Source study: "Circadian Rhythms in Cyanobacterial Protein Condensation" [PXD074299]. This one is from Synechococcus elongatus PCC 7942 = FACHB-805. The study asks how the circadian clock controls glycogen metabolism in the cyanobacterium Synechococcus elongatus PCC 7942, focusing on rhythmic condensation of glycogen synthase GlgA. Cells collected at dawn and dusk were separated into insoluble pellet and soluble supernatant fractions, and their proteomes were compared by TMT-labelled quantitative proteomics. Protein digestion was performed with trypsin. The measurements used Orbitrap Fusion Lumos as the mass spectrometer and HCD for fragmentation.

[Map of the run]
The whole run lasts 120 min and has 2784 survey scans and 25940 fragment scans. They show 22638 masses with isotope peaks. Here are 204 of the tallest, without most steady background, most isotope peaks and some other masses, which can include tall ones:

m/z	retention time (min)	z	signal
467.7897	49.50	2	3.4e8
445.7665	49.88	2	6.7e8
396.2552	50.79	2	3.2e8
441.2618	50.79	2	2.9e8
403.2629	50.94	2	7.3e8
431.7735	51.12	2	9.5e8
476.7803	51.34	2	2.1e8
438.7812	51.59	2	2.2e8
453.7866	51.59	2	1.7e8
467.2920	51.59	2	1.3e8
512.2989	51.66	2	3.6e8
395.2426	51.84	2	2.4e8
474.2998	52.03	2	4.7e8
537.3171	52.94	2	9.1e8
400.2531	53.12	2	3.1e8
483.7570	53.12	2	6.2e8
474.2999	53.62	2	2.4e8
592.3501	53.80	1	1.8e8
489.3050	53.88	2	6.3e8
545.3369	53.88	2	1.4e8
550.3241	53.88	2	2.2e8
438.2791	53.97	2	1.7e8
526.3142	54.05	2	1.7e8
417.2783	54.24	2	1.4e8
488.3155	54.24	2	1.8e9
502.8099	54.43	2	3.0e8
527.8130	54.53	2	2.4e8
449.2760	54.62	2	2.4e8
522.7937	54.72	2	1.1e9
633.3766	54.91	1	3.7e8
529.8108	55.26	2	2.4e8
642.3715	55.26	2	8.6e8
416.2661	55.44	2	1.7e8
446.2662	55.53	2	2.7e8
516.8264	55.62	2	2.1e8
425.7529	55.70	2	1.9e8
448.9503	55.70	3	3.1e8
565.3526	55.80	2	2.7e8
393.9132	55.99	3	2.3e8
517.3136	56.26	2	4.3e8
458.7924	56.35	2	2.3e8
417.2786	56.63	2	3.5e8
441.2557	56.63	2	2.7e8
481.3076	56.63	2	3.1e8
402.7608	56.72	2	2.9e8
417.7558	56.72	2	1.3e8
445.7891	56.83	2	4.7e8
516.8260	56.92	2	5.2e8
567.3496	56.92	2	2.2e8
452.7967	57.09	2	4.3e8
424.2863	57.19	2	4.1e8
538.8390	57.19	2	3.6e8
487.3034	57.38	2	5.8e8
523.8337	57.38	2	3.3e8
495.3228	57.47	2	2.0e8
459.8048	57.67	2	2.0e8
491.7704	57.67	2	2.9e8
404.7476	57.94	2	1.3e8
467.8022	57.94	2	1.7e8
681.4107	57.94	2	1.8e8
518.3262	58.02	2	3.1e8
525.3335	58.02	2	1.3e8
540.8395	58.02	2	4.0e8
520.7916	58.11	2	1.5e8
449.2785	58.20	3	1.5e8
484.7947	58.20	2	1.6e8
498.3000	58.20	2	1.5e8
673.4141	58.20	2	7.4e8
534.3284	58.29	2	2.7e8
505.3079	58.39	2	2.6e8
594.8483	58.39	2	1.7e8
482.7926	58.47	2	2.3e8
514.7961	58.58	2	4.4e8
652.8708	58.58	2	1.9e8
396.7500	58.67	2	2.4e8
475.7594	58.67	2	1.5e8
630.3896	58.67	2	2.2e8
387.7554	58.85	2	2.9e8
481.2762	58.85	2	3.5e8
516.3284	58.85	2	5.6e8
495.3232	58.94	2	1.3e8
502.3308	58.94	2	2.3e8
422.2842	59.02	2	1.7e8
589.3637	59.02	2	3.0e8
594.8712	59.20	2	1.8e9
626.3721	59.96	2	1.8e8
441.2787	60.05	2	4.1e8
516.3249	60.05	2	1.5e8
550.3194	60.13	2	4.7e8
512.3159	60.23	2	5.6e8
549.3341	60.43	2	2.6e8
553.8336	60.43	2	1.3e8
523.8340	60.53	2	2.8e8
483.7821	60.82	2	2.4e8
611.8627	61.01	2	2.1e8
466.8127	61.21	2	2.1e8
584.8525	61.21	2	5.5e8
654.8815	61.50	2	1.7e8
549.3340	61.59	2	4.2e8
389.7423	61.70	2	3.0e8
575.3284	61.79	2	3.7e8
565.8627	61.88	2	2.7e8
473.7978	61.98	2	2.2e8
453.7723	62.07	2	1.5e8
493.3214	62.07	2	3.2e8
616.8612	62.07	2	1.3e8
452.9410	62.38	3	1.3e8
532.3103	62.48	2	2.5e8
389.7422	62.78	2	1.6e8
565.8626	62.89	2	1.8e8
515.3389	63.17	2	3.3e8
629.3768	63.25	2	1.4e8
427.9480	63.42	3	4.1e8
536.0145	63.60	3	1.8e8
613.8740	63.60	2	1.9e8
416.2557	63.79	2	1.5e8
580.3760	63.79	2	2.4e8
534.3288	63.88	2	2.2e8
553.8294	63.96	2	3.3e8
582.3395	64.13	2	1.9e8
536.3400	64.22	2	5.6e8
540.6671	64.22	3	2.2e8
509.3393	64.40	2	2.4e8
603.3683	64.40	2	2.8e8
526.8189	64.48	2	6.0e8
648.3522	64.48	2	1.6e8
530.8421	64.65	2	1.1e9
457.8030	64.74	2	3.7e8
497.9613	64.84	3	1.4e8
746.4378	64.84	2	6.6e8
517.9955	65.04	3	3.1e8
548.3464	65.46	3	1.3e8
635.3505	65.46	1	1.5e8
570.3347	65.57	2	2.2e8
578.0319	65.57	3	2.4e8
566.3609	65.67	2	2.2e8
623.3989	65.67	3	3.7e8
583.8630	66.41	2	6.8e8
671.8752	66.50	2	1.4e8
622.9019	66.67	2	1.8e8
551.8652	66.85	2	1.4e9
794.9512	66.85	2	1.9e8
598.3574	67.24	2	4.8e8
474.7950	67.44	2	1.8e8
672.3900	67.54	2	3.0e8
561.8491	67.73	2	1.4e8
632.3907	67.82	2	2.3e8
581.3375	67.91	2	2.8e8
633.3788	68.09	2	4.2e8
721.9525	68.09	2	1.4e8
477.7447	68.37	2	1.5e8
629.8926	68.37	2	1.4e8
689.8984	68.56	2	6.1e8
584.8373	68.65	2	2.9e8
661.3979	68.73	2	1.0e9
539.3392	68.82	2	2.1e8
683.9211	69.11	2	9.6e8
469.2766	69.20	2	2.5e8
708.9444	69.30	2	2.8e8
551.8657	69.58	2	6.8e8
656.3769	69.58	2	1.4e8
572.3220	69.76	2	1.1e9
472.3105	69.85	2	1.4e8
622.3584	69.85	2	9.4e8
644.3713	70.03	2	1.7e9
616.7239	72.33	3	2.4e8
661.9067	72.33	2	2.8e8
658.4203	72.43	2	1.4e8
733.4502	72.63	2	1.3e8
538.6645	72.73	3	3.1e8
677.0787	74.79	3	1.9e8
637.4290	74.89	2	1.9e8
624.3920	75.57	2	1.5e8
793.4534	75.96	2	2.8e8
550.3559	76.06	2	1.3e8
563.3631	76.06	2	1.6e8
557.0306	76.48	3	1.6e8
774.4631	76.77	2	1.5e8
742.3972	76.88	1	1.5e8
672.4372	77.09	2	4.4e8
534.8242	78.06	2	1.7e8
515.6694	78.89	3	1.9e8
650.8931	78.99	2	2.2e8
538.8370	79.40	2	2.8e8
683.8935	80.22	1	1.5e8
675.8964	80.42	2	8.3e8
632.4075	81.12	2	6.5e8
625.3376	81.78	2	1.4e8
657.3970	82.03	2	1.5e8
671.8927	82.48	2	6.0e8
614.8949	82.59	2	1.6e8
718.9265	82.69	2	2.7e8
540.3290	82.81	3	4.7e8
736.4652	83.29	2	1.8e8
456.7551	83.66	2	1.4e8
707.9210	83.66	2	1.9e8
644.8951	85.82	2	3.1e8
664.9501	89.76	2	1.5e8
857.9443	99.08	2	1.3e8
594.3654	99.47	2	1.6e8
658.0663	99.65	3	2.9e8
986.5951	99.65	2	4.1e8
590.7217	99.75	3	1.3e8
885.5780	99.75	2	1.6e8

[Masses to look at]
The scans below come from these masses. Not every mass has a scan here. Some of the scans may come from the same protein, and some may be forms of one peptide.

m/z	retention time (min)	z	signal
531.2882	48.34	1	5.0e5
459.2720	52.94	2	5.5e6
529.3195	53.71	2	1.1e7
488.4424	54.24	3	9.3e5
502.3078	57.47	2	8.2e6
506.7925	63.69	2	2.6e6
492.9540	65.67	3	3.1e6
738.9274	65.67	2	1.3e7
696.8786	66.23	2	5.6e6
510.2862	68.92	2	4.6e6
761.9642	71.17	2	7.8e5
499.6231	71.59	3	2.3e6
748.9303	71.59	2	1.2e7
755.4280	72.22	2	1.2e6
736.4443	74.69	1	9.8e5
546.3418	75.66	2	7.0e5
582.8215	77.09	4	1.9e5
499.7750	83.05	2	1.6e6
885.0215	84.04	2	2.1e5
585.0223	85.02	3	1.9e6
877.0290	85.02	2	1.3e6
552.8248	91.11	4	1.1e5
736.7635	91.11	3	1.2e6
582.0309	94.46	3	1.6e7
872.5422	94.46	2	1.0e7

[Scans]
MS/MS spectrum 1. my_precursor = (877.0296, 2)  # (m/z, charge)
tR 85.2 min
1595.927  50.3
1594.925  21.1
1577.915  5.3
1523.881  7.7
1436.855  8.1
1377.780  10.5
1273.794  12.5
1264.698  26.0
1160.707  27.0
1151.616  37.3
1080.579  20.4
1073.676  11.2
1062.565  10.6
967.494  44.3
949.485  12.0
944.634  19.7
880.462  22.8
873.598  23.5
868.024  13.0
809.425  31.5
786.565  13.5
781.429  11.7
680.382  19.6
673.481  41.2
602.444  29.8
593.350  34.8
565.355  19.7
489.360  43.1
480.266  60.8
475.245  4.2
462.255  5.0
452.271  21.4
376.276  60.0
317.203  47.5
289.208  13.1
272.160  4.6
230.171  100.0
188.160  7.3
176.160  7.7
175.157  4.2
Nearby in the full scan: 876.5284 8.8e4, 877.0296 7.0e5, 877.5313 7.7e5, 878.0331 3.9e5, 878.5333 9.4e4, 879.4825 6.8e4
Leading candidate: [TMT6plex]-SYISEASIALLK[TMT6plex] (confidence 99%)
Peak labels: 230.17 (whole tag), 272.16 (internal ASI), 289.21 (a1), 317.20 (b1), 376.28 (y1), 452.27 (a2), 462.26 (b2-18), 480.27 (b2), 489.36 (y2), 565.36 (a3), 593.35 (b3), 602.44 (y3), 673.48 (y4), 680.38 (b4), 781.43 (a5), 786.57 (y5), 809.43 (b5), 868.02 (precursor-18^2), 873.60 (y6), 880.46 (b6), 944.63 (y7), 949.49 (b7-18), 967.49 (b7), 1062.57 (b8-18), 1073.68 (y8), 1080.58 (b8), 1151.62 (b9), 1160.71 (y9), 1264.70 (b10), 1273.79 (y10), 1377.78 (b11), 1436.86 (y11)

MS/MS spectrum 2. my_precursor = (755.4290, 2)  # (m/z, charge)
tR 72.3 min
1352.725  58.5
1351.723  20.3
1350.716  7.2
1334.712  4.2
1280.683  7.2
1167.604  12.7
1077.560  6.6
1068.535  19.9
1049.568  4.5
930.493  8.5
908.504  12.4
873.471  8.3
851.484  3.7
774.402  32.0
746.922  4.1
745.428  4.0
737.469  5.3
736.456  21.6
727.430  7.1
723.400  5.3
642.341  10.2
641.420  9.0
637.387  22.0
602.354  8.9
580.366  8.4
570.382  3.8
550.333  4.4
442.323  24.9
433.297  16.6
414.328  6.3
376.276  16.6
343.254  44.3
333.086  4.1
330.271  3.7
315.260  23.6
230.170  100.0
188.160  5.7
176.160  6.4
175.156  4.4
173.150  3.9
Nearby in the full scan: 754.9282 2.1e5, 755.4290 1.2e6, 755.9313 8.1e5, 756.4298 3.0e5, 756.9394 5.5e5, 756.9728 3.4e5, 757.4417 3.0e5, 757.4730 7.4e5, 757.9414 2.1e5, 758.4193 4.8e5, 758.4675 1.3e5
Leading candidate: [TMT6plex]-LVC[Carbamidomethyl]GDVGFGK[TMT6plex] (confidence 99%)
Peak labels: 230.17 (whole tag), 315.26 (a1), 333.09 (internal C[Carbamidomethyl]GD), 343.25 (b1), 376.28 (y1), 414.33 (a2), 433.30 (y2), 442.32 (b2), 580.37 (y3), 602.35 (b3), 637.39 (y4), 736.46 (y5), 737.47 (y5 isotope), 746.92 (precursor-17^2), 774.40 (b5), 851.48 (y6), 873.47 (b6), 908.50 (y7), 930.49 (b7), 1049.57 (a8), 1068.54 (y8), 1077.56 (b8), 1167.60 (y9)

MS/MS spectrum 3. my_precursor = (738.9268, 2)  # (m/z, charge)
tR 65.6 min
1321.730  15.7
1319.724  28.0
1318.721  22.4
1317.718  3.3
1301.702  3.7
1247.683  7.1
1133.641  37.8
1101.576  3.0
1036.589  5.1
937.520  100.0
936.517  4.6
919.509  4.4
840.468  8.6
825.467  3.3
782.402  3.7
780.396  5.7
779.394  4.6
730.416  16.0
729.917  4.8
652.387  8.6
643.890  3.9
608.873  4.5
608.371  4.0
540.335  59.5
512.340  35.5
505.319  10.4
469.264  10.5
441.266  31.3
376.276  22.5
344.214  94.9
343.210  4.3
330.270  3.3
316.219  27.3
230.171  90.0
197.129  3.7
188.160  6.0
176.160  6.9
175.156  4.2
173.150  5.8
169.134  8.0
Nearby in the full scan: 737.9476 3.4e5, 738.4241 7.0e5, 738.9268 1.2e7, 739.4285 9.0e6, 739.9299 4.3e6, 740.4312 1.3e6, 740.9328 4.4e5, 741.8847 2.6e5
Leading candidate: [TMT6plex]-NPVPTSFEK[TMT6plex] (confidence 99%)
Peak labels: 169.13 (internal PV-28), 197.13 (internal PV), 230.17 (whole tag), 316.22 (a1), 344.21 (b1), 376.28 (y1), 441.27 (b2), 469.26 (y6^2), 505.32 (y2), 512.34 (a3), 540.34 (b3), 652.39 (y3), 729.92 (precursor-18^2), 730.42 (precursor-17^2), 825.47 (b6), 840.47 (y5), 919.51 (y6-18), 937.52 (y6), 1036.59 (y7), 1101.58 (b8), 1133.64 (y8)

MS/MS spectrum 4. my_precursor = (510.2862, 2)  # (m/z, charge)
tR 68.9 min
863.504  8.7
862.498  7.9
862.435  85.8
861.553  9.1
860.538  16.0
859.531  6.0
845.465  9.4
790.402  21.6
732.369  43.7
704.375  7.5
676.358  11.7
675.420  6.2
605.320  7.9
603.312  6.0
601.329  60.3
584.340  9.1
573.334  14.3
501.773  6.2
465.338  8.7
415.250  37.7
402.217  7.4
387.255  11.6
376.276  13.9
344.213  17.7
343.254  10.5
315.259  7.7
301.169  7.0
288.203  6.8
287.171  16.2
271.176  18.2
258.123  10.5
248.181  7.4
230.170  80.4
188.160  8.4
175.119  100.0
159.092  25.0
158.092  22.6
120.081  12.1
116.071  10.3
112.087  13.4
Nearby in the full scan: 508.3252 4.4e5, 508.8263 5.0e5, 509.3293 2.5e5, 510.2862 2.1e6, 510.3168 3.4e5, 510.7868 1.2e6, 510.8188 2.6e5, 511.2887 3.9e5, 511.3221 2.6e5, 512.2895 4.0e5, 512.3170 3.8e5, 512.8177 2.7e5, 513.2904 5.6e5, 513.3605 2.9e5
Leading candidate: [TMT6plex]-GGAWMIR (confidence 99%)
Peak labels: 112.09 (imm. R-17), 158.09 (y1-17), 159.09 (imm. W), 175.12 (y1), 230.17 (whole tag), 258.12 (internal AW), 271.18 (y2-17), 288.20 (y2), 344.21 (b2), 387.26 (a3), 402.22 (y3-17), 415.25 (b3), 501.77 (precursor-17^2), 573.33 (a4), 601.33 (b4), 605.32 (y4), 676.36 (y5), 704.38 (a5), 732.37 (b5)

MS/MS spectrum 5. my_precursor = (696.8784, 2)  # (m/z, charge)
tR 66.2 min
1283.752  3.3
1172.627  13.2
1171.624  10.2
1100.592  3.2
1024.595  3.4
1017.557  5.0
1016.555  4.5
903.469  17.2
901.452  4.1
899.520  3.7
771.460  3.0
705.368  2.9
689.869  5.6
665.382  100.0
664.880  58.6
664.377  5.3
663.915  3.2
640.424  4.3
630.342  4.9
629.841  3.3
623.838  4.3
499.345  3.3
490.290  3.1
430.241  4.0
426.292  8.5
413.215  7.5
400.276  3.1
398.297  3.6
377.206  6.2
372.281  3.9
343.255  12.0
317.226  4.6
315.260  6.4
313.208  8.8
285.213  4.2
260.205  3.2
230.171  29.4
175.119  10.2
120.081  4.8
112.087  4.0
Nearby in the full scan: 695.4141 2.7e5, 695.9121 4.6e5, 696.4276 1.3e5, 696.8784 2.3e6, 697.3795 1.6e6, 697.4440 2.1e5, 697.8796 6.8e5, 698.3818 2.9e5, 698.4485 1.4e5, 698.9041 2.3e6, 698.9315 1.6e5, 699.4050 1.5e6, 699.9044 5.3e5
Leading candidate: [TMT6plex]-M[Oxidation]LPTFQPSAR (confidence 99%)
Peak labels: 112.09 (imm. R-17), 120.08 (imm. F), 175.12 (y1), 230.17 (whole tag), 377.21 (b1), 413.22 (y4-17), 426.29 (b2-64), 430.24 (y4), 490.29 (b2), 664.88 (precursor-64^2), 705.37 (y6), 771.46 (b5-64), 899.52 (b6-64), 903.47 (y8), 1016.56 (y9), 1017.56 (y9 isotope)

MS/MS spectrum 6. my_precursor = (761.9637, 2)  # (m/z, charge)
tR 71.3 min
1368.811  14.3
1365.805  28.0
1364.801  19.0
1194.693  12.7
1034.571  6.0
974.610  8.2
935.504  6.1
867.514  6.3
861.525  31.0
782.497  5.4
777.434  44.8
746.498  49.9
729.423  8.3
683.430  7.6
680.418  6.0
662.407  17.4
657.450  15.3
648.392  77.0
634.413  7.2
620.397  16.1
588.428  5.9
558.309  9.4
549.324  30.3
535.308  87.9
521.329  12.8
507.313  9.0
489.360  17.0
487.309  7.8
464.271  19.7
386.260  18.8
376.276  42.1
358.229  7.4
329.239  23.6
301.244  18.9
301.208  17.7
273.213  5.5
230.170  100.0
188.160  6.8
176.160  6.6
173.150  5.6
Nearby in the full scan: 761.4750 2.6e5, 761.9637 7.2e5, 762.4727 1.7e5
Leading candidate: [TMT6plex]-VGYIN[Deamidated]GTVIK[TMT6plex] (confidence 99%)
Peak labels: 230.17 (whole tag), 301.24 (a1), 329.24 (b1), 376.28 (y1), 386.26 (b2), 489.36 (y2), 521.33 (a3), 549.32 (b3), 588.43 (y3), 634.41 (a4), 662.41 (b4), 746.50 (y5), 777.43 (b5), 861.53 (y6), 935.50 (b7), 974.61 (y7), 1034.57 (b8), 1194.69 (y9)

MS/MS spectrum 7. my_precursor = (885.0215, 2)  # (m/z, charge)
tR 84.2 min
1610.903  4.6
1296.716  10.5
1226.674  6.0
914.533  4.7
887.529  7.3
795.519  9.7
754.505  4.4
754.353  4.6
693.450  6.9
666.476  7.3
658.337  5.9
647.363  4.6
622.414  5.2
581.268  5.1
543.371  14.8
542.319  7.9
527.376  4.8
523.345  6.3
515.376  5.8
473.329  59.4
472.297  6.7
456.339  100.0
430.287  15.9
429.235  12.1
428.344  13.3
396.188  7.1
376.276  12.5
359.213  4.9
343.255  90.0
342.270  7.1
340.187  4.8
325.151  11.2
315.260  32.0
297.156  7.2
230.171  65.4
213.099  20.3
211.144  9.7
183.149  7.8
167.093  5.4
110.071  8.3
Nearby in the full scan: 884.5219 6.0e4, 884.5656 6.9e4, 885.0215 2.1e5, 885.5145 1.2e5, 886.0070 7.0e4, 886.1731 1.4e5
Leading candidate: [TMT6plex]-LSLPLNQWDPK[TMT6plex] (confidence 99%)
Peak labels: 183.15 (internal LP-28), 211.14 (internal LP), 230.17 (whole tag), 315.26 (a1), 343.26 (b1), 376.28 (y1), 430.29 (b2), 473.33 (y2), 515.38 (a3), 543.37 (b3), 622.41 (b4-18), 754.35 (internal PLNQWD), 1226.67 (y8), 1296.72 (b9)

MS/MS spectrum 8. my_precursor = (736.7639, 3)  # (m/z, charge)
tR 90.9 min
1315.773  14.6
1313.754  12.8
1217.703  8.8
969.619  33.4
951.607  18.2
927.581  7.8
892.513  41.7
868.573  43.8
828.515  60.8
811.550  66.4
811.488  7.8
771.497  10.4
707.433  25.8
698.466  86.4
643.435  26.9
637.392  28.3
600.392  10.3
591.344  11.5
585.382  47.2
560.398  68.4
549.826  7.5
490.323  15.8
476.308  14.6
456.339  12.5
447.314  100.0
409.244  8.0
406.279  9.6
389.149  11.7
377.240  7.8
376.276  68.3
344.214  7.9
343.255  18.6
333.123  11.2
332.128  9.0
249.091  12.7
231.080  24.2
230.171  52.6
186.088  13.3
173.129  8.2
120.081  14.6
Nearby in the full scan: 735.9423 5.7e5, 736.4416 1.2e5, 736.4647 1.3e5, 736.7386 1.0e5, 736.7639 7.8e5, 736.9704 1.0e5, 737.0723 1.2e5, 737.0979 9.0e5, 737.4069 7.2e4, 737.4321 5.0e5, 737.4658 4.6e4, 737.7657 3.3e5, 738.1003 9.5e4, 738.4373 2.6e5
Leading candidate: [TMT6plex]-ILELLGTM[Oxidation]TVGQM[Oxidation]LAK[TMT6plex] (confidence 99%)
Peak labels: 186.09 (internal GQ), 230.17 (whole tag), 231.08 (internal TM[Oxidation]-18), 249.09 (internal TM[Oxidation]), 333.12 (internal GQM[Oxidation]), 343.26 (b1), 376.28 (y1), 447.31 (y2), 456.34 (b2), 560.40 (y3), 585.38 (b3), 643.44 (y4-64), 698.47 (b4), 707.43 (y4), 771.50 (y5-64), 811.55 (b5), 828.52 (y6-64), 868.57 (b6), 892.51 (y6), 927.58 (y7-64), 951.61 (b7-18), 969.62 (b7), 1217.70 (b9)

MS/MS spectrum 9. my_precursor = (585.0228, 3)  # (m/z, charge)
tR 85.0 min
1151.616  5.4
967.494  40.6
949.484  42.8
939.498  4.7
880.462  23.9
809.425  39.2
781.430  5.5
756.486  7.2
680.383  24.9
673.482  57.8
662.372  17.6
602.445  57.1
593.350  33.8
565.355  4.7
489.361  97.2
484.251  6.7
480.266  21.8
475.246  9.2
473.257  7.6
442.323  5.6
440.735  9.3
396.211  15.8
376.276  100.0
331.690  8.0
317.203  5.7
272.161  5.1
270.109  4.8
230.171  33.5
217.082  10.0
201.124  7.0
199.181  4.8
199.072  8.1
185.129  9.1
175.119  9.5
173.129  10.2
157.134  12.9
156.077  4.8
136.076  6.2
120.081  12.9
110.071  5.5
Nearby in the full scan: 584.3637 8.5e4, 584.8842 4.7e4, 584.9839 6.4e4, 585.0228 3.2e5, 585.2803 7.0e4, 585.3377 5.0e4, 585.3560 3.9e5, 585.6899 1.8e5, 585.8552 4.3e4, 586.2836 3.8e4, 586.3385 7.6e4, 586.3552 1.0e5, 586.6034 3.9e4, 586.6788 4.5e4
The same neutral mass as scan 1, in a different charge state and at about the same time. The peaks in common include that scan's b5, b6, b7, b9, y1, y2, y3 and y4.
Leading candidate: [TMT6plex]-SYISEASIALLK[TMT6plex] (confidence 99%)
Peak labels: 136.08 (imm. Y), 157.13 (internal IA-28), 173.13 (internal IS-28), 185.13 (internal IA), 199.07 (internal SE-18), 201.12 (internal IS), 217.08 (internal SE), 230.17 (whole tag), 272.16 (internal ASI), 317.20 (b1), 376.28 (y1), 480.27 (b2), 489.36 (y2), 565.36 (a3), 593.35 (b3), 602.45 (y3), 662.37 (b4-18), 673.48 (y4), 680.38 (b4), 781.43 (a5), 809.43 (b5), 880.46 (b6), 939.50 (a7), 949.48 (b7-18), 967.49 (b7), 1151.62 (b9)

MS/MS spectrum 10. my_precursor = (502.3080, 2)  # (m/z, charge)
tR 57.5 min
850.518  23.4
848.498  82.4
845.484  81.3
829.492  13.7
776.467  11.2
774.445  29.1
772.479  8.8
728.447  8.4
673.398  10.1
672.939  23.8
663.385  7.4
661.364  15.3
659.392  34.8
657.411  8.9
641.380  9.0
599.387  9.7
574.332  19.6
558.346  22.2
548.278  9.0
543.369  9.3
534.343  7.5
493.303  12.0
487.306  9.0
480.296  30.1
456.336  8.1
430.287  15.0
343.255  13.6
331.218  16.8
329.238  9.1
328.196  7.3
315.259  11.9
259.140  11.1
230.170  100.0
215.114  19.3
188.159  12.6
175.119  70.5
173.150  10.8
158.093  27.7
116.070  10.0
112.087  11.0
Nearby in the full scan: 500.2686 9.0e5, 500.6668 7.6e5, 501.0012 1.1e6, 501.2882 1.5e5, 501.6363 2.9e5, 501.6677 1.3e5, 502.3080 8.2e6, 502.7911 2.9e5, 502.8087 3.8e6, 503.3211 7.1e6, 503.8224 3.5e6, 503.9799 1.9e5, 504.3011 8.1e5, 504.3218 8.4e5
Leading candidate: [TMT6plex]-TVGATLGR (confidence 95%)
Peak labels: 112.09 (imm. R-17), 158.09 (y1-17), 175.12 (y1), 215.11 (y2-17), 230.17 (whole tag), 328.20 (y3-17), 331.22 (b1), 430.29 (b2), 487.31 (b3), 493.30 (precursor-18^2), 558.35 (b4), 574.33 (y6), 641.38 (b5-18), 659.39 (b5), 673.40 (y7), 772.48 (b6), 829.49 (b7)

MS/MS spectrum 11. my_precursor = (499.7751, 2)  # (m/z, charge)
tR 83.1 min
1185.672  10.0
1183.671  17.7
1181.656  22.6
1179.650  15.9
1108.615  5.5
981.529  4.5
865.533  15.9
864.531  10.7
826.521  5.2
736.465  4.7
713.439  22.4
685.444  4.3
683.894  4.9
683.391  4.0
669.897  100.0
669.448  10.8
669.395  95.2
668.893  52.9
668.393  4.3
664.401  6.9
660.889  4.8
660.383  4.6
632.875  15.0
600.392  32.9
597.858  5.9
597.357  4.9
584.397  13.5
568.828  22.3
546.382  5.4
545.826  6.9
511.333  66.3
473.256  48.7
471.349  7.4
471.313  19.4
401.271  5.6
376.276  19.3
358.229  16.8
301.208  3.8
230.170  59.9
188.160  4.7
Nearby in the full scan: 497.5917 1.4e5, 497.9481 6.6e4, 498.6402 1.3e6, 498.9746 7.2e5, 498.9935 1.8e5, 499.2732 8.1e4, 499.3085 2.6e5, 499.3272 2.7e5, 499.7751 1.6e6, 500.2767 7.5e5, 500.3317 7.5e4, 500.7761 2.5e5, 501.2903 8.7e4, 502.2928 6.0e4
Leading candidate: no confident match

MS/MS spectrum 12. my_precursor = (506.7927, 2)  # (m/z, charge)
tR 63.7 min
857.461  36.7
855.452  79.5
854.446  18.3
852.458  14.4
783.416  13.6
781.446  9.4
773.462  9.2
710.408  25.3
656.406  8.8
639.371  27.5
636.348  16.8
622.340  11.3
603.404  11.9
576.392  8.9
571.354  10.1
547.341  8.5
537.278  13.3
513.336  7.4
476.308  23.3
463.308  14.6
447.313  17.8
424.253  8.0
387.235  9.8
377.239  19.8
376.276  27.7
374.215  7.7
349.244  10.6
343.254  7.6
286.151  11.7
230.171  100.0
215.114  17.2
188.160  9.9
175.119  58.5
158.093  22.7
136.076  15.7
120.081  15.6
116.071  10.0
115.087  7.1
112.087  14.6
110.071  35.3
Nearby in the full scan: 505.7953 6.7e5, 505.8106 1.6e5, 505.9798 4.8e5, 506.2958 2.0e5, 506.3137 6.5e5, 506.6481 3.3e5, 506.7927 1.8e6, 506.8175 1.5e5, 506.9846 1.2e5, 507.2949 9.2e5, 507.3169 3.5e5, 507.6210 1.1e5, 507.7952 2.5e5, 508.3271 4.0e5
Leading candidate: [TMT6plex]-FVYAAGR (confidence 99%)
Peak labels: 112.09 (imm. R-17), 120.08 (imm. F), 136.08 (imm. Y), 158.09 (y1-17), 175.12 (y1), 215.11 (y2-17), 230.17 (whole tag), 286.15 (y3-17), 349.24 (a1), 374.22 (y4), 377.24 (b1), 476.31 (b2), 537.28 (y5), 636.35 (y6), 639.37 (b3), 710.41 (b4), 781.45 (b5)

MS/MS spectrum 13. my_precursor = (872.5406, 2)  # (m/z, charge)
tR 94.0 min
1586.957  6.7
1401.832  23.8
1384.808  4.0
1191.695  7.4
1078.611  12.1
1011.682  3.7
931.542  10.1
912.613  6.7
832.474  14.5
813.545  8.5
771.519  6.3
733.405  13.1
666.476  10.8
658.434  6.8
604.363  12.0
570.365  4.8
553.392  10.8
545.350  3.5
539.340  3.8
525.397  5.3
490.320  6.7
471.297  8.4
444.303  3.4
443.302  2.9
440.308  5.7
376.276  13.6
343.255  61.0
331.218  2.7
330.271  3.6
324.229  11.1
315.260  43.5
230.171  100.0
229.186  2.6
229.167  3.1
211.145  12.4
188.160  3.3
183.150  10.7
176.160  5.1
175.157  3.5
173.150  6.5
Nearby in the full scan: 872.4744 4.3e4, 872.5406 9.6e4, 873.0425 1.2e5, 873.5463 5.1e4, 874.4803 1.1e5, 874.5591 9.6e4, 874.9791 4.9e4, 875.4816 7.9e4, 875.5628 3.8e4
Leading candidate: [TMT6plex]-LPILFVVENNK[TMT6plex] (confidence 99%)
Peak labels: 183.15 (internal PI-28), 211.15 (internal PI), 230.17 (whole tag), 315.26 (a1), 324.23 (internal PIL), 343.26 (b1), 376.28 (y1), 440.31 (b2), 471.30 (internal PILF), 490.32 (y2), 525.40 (a3), 553.39 (b3), 570.37 (internal PILFV), 604.36 (y3), 666.48 (b4), 733.41 (y4), 813.55 (b5), 832.47 (y5), 912.61 (b6), 931.54 (y6), 1011.68 (b7), 1078.61 (y7), 1191.70 (y8), 1384.81 (y10-17), 1401.83 (y10)

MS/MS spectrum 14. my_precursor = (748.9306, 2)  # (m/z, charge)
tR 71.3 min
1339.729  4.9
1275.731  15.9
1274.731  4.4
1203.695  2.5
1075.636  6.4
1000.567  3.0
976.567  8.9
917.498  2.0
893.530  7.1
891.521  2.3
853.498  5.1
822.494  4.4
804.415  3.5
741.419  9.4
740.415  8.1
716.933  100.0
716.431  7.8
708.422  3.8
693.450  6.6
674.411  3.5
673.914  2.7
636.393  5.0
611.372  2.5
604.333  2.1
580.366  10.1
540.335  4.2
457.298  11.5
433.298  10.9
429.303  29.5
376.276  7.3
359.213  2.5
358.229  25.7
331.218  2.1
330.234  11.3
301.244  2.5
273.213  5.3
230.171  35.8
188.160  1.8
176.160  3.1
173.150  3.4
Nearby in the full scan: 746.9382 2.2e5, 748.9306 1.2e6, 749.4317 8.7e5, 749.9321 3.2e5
Leading candidate: [TMT6plex]-QVM[Oxidation]AELFGK[TMT6plex] (confidence 99%)
Peak labels: 230.17 (whole tag), 330.23 (a1), 358.23 (b1), 376.28 (y1), 429.30 (a2), 433.30 (y2), 457.30 (b2), 540.34 (b3-64), 580.37 (y3), 604.33 (b3), 611.37 (b4-64), 693.45 (y4), 716.93 (precursor-64^2), 740.42 (precursor-17^2), 804.42 (b5), 822.49 (y5), 853.50 (b6-64), 893.53 (y6), 917.50 (b6), 976.57 (y7-64), 1000.57 (b7-64), 1075.64 (y8-64)

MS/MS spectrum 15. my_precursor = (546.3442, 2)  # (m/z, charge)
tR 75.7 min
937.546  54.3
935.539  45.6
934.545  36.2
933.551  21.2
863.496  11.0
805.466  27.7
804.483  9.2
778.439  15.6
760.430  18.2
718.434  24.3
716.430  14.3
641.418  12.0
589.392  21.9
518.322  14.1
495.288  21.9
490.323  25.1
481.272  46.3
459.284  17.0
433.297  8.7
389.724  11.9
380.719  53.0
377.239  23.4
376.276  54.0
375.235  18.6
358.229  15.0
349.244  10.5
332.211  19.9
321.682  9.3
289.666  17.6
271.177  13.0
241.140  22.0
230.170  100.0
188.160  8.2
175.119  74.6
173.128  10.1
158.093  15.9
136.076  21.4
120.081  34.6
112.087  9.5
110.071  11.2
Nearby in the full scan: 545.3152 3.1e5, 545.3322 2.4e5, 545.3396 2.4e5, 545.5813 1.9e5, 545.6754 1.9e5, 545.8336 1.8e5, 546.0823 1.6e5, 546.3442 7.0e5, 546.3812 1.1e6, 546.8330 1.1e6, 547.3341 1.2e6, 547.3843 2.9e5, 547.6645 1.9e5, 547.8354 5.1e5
Leading candidate: [TMT6plex]-QLLGYLR (confidence 90%)
Peak labels: 112.09 (imm. R-17), 136.08 (imm. Y), 158.09 (y1-17), 175.12 (y1), 230.17 (whole tag), 271.18 (y2-17), 358.23 (b1), 641.42 (b4), 804.48 (b5)

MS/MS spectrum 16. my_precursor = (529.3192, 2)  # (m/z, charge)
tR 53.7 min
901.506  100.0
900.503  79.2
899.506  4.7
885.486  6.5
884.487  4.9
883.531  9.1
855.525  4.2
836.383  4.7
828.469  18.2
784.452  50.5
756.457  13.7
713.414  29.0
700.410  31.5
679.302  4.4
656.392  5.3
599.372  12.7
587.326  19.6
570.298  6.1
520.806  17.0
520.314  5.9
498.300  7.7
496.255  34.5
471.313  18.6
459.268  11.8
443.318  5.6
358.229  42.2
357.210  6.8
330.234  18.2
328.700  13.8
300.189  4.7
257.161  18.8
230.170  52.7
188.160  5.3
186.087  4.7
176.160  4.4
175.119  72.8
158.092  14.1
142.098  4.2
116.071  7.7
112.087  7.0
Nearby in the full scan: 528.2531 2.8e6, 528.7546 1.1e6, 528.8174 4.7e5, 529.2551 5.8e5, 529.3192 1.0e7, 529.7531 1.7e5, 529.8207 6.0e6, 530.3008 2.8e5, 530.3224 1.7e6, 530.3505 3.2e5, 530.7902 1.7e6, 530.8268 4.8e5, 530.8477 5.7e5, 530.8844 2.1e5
Leading candidate: [TMT6plex]-QIQGGAVR (confidence 99%)
Peak labels: 112.09 (imm. R-17), 158.09 (y1-17), 175.12 (y1), 186.09 (internal QG), 230.17 (whole tag), 257.16 (y2-17), 330.23 (a1), 358.23 (b1), 443.32 (a2), 459.27 (y5), 471.31 (b2), 520.31 (precursor-18^2), 520.81 (precursor-17^2), 570.30 (y6-17), 587.33 (y6), 599.37 (b3), 656.39 (b4), 700.41 (y7), 713.41 (b5), 756.46 (a6), 784.45 (b6)

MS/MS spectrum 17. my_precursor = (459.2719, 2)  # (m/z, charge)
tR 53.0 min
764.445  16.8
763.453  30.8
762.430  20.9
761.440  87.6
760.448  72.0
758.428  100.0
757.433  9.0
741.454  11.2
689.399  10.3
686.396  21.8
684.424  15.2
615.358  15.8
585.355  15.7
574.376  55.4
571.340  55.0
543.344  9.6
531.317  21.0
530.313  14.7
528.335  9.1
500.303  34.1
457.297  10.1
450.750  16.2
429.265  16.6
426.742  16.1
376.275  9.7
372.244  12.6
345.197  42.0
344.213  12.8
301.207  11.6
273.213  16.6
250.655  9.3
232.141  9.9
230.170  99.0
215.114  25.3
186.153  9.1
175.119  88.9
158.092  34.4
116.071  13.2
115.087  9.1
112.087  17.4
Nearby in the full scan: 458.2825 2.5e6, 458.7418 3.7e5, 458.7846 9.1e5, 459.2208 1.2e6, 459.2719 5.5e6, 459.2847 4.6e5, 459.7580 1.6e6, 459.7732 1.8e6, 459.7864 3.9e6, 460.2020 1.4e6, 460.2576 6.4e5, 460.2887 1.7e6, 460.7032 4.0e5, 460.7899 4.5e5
Leading candidate: [TMT6plex]-NLAGTGR (confidence 99%)
Peak labels: 112.09 (imm. R-17), 158.09 (y1-17), 175.12 (y1), 215.11 (y2-17), 230.17 (whole tag), 232.14 (y2), 344.21 (b1), 457.30 (b2), 528.34 (b3), 585.36 (b4)

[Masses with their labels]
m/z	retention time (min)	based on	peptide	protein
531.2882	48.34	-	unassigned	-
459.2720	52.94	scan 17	[TMT6plex]-NLAGTGR	secD
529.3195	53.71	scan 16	[TMT6plex]-QIQGGAVR	tyrS
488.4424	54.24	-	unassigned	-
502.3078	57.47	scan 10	[TMT6plex]-TVGATLGR	secD
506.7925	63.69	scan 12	[TMT6plex]-FVYAAGR	mfd
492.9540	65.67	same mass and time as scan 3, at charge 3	[TMT6plex]-NPVPTSFEK[TMT6plex]	psaA
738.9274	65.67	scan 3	[TMT6plex]-NPVPTSFEK[TMT6plex]	psaA
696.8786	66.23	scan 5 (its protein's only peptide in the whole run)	[TMT6plex]-M[Oxidation]LPTFQPSAR	HD/PDEase domain-containing protein (Q31Q06) (rests on one peptide)
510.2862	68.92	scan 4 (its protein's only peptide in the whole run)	[TMT6plex]-GGAWMIR	UDP-galactopyranose mutase (Q31PP3) (rests on one peptide)
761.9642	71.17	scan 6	[TMT6plex]-VGYIN[Deamidated]GTVIK[TMT6plex]	Multidrug resistance efflux pump (A0A0H3K4E2)
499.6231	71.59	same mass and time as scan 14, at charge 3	[TMT6plex]-QVM[Oxidation]AELFGK[TMT6plex]	pdhA
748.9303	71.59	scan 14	[TMT6plex]-QVM[Oxidation]AELFGK[TMT6plex]	pdhA
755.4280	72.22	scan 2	[TMT6plex]-LVC[Carbamidomethyl]GDVGFGK[TMT6plex]	mfd
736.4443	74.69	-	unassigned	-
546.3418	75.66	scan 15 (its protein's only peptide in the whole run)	[TMT6plex]-QLLGYLR	histidine kinase (Q8KPT8) (rests on one peptide)
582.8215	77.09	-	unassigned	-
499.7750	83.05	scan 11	unassigned	-
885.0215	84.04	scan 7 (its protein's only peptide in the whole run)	[TMT6plex]-LSLPLNQWDPK[TMT6plex]	SHSP domain-containing protein (Q31RN4) (rests on one peptide)
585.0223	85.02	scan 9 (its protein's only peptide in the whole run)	[TMT6plex]-SYISEASIALLK[TMT6plex]	Transcriptional regulator, GntR family (Q31S47) (rests on one peptide)
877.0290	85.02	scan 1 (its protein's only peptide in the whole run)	[TMT6plex]-SYISEASIALLK[TMT6plex]	Transcriptional regulator, GntR family (Q31S47) (rests on one peptide)
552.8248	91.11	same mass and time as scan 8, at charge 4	[TMT6plex]-ILELLGTM[Oxidation]TVGQM[Oxidation]LAK[TMT6plex]	tyrS
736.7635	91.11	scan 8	[TMT6plex]-ILELLGTM[Oxidation]TVGQM[Oxidation]LAK[TMT6plex]	tyrS
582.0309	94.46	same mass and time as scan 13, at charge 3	[TMT6plex]-LPILFVVENNK[TMT6plex]	pdhA
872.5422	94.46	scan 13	[TMT6plex]-LPILFVVENNK[TMT6plex]	pdhA

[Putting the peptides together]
- Scans 2 and 12: 2 peptides of Transcription-repair-coupling factor (mfd, Q31NL3). These scans cover residues 629-638 and 1111-1117 of its 1153 residues.
- Scans 8 and 16: 2 peptides of Tyrosine--tRNA ligase (tyrS, Q31K19). These scans cover residues 143-158 and 359-366 of its 402 residues.
- Scans 10 and 17: 2 peptides of Protein translocase subunit SecD (secD, Q31RZ5). These scans cover residues 210-216 and 280-287 of its 464 residues.
- Scans 13 and 14: 2 peptides of Pyruvate dehydrogenase E1 component subunit alpha (pdhA, Q31LU5). These scans cover residues 94-102 and 186-196 of its 342 residues.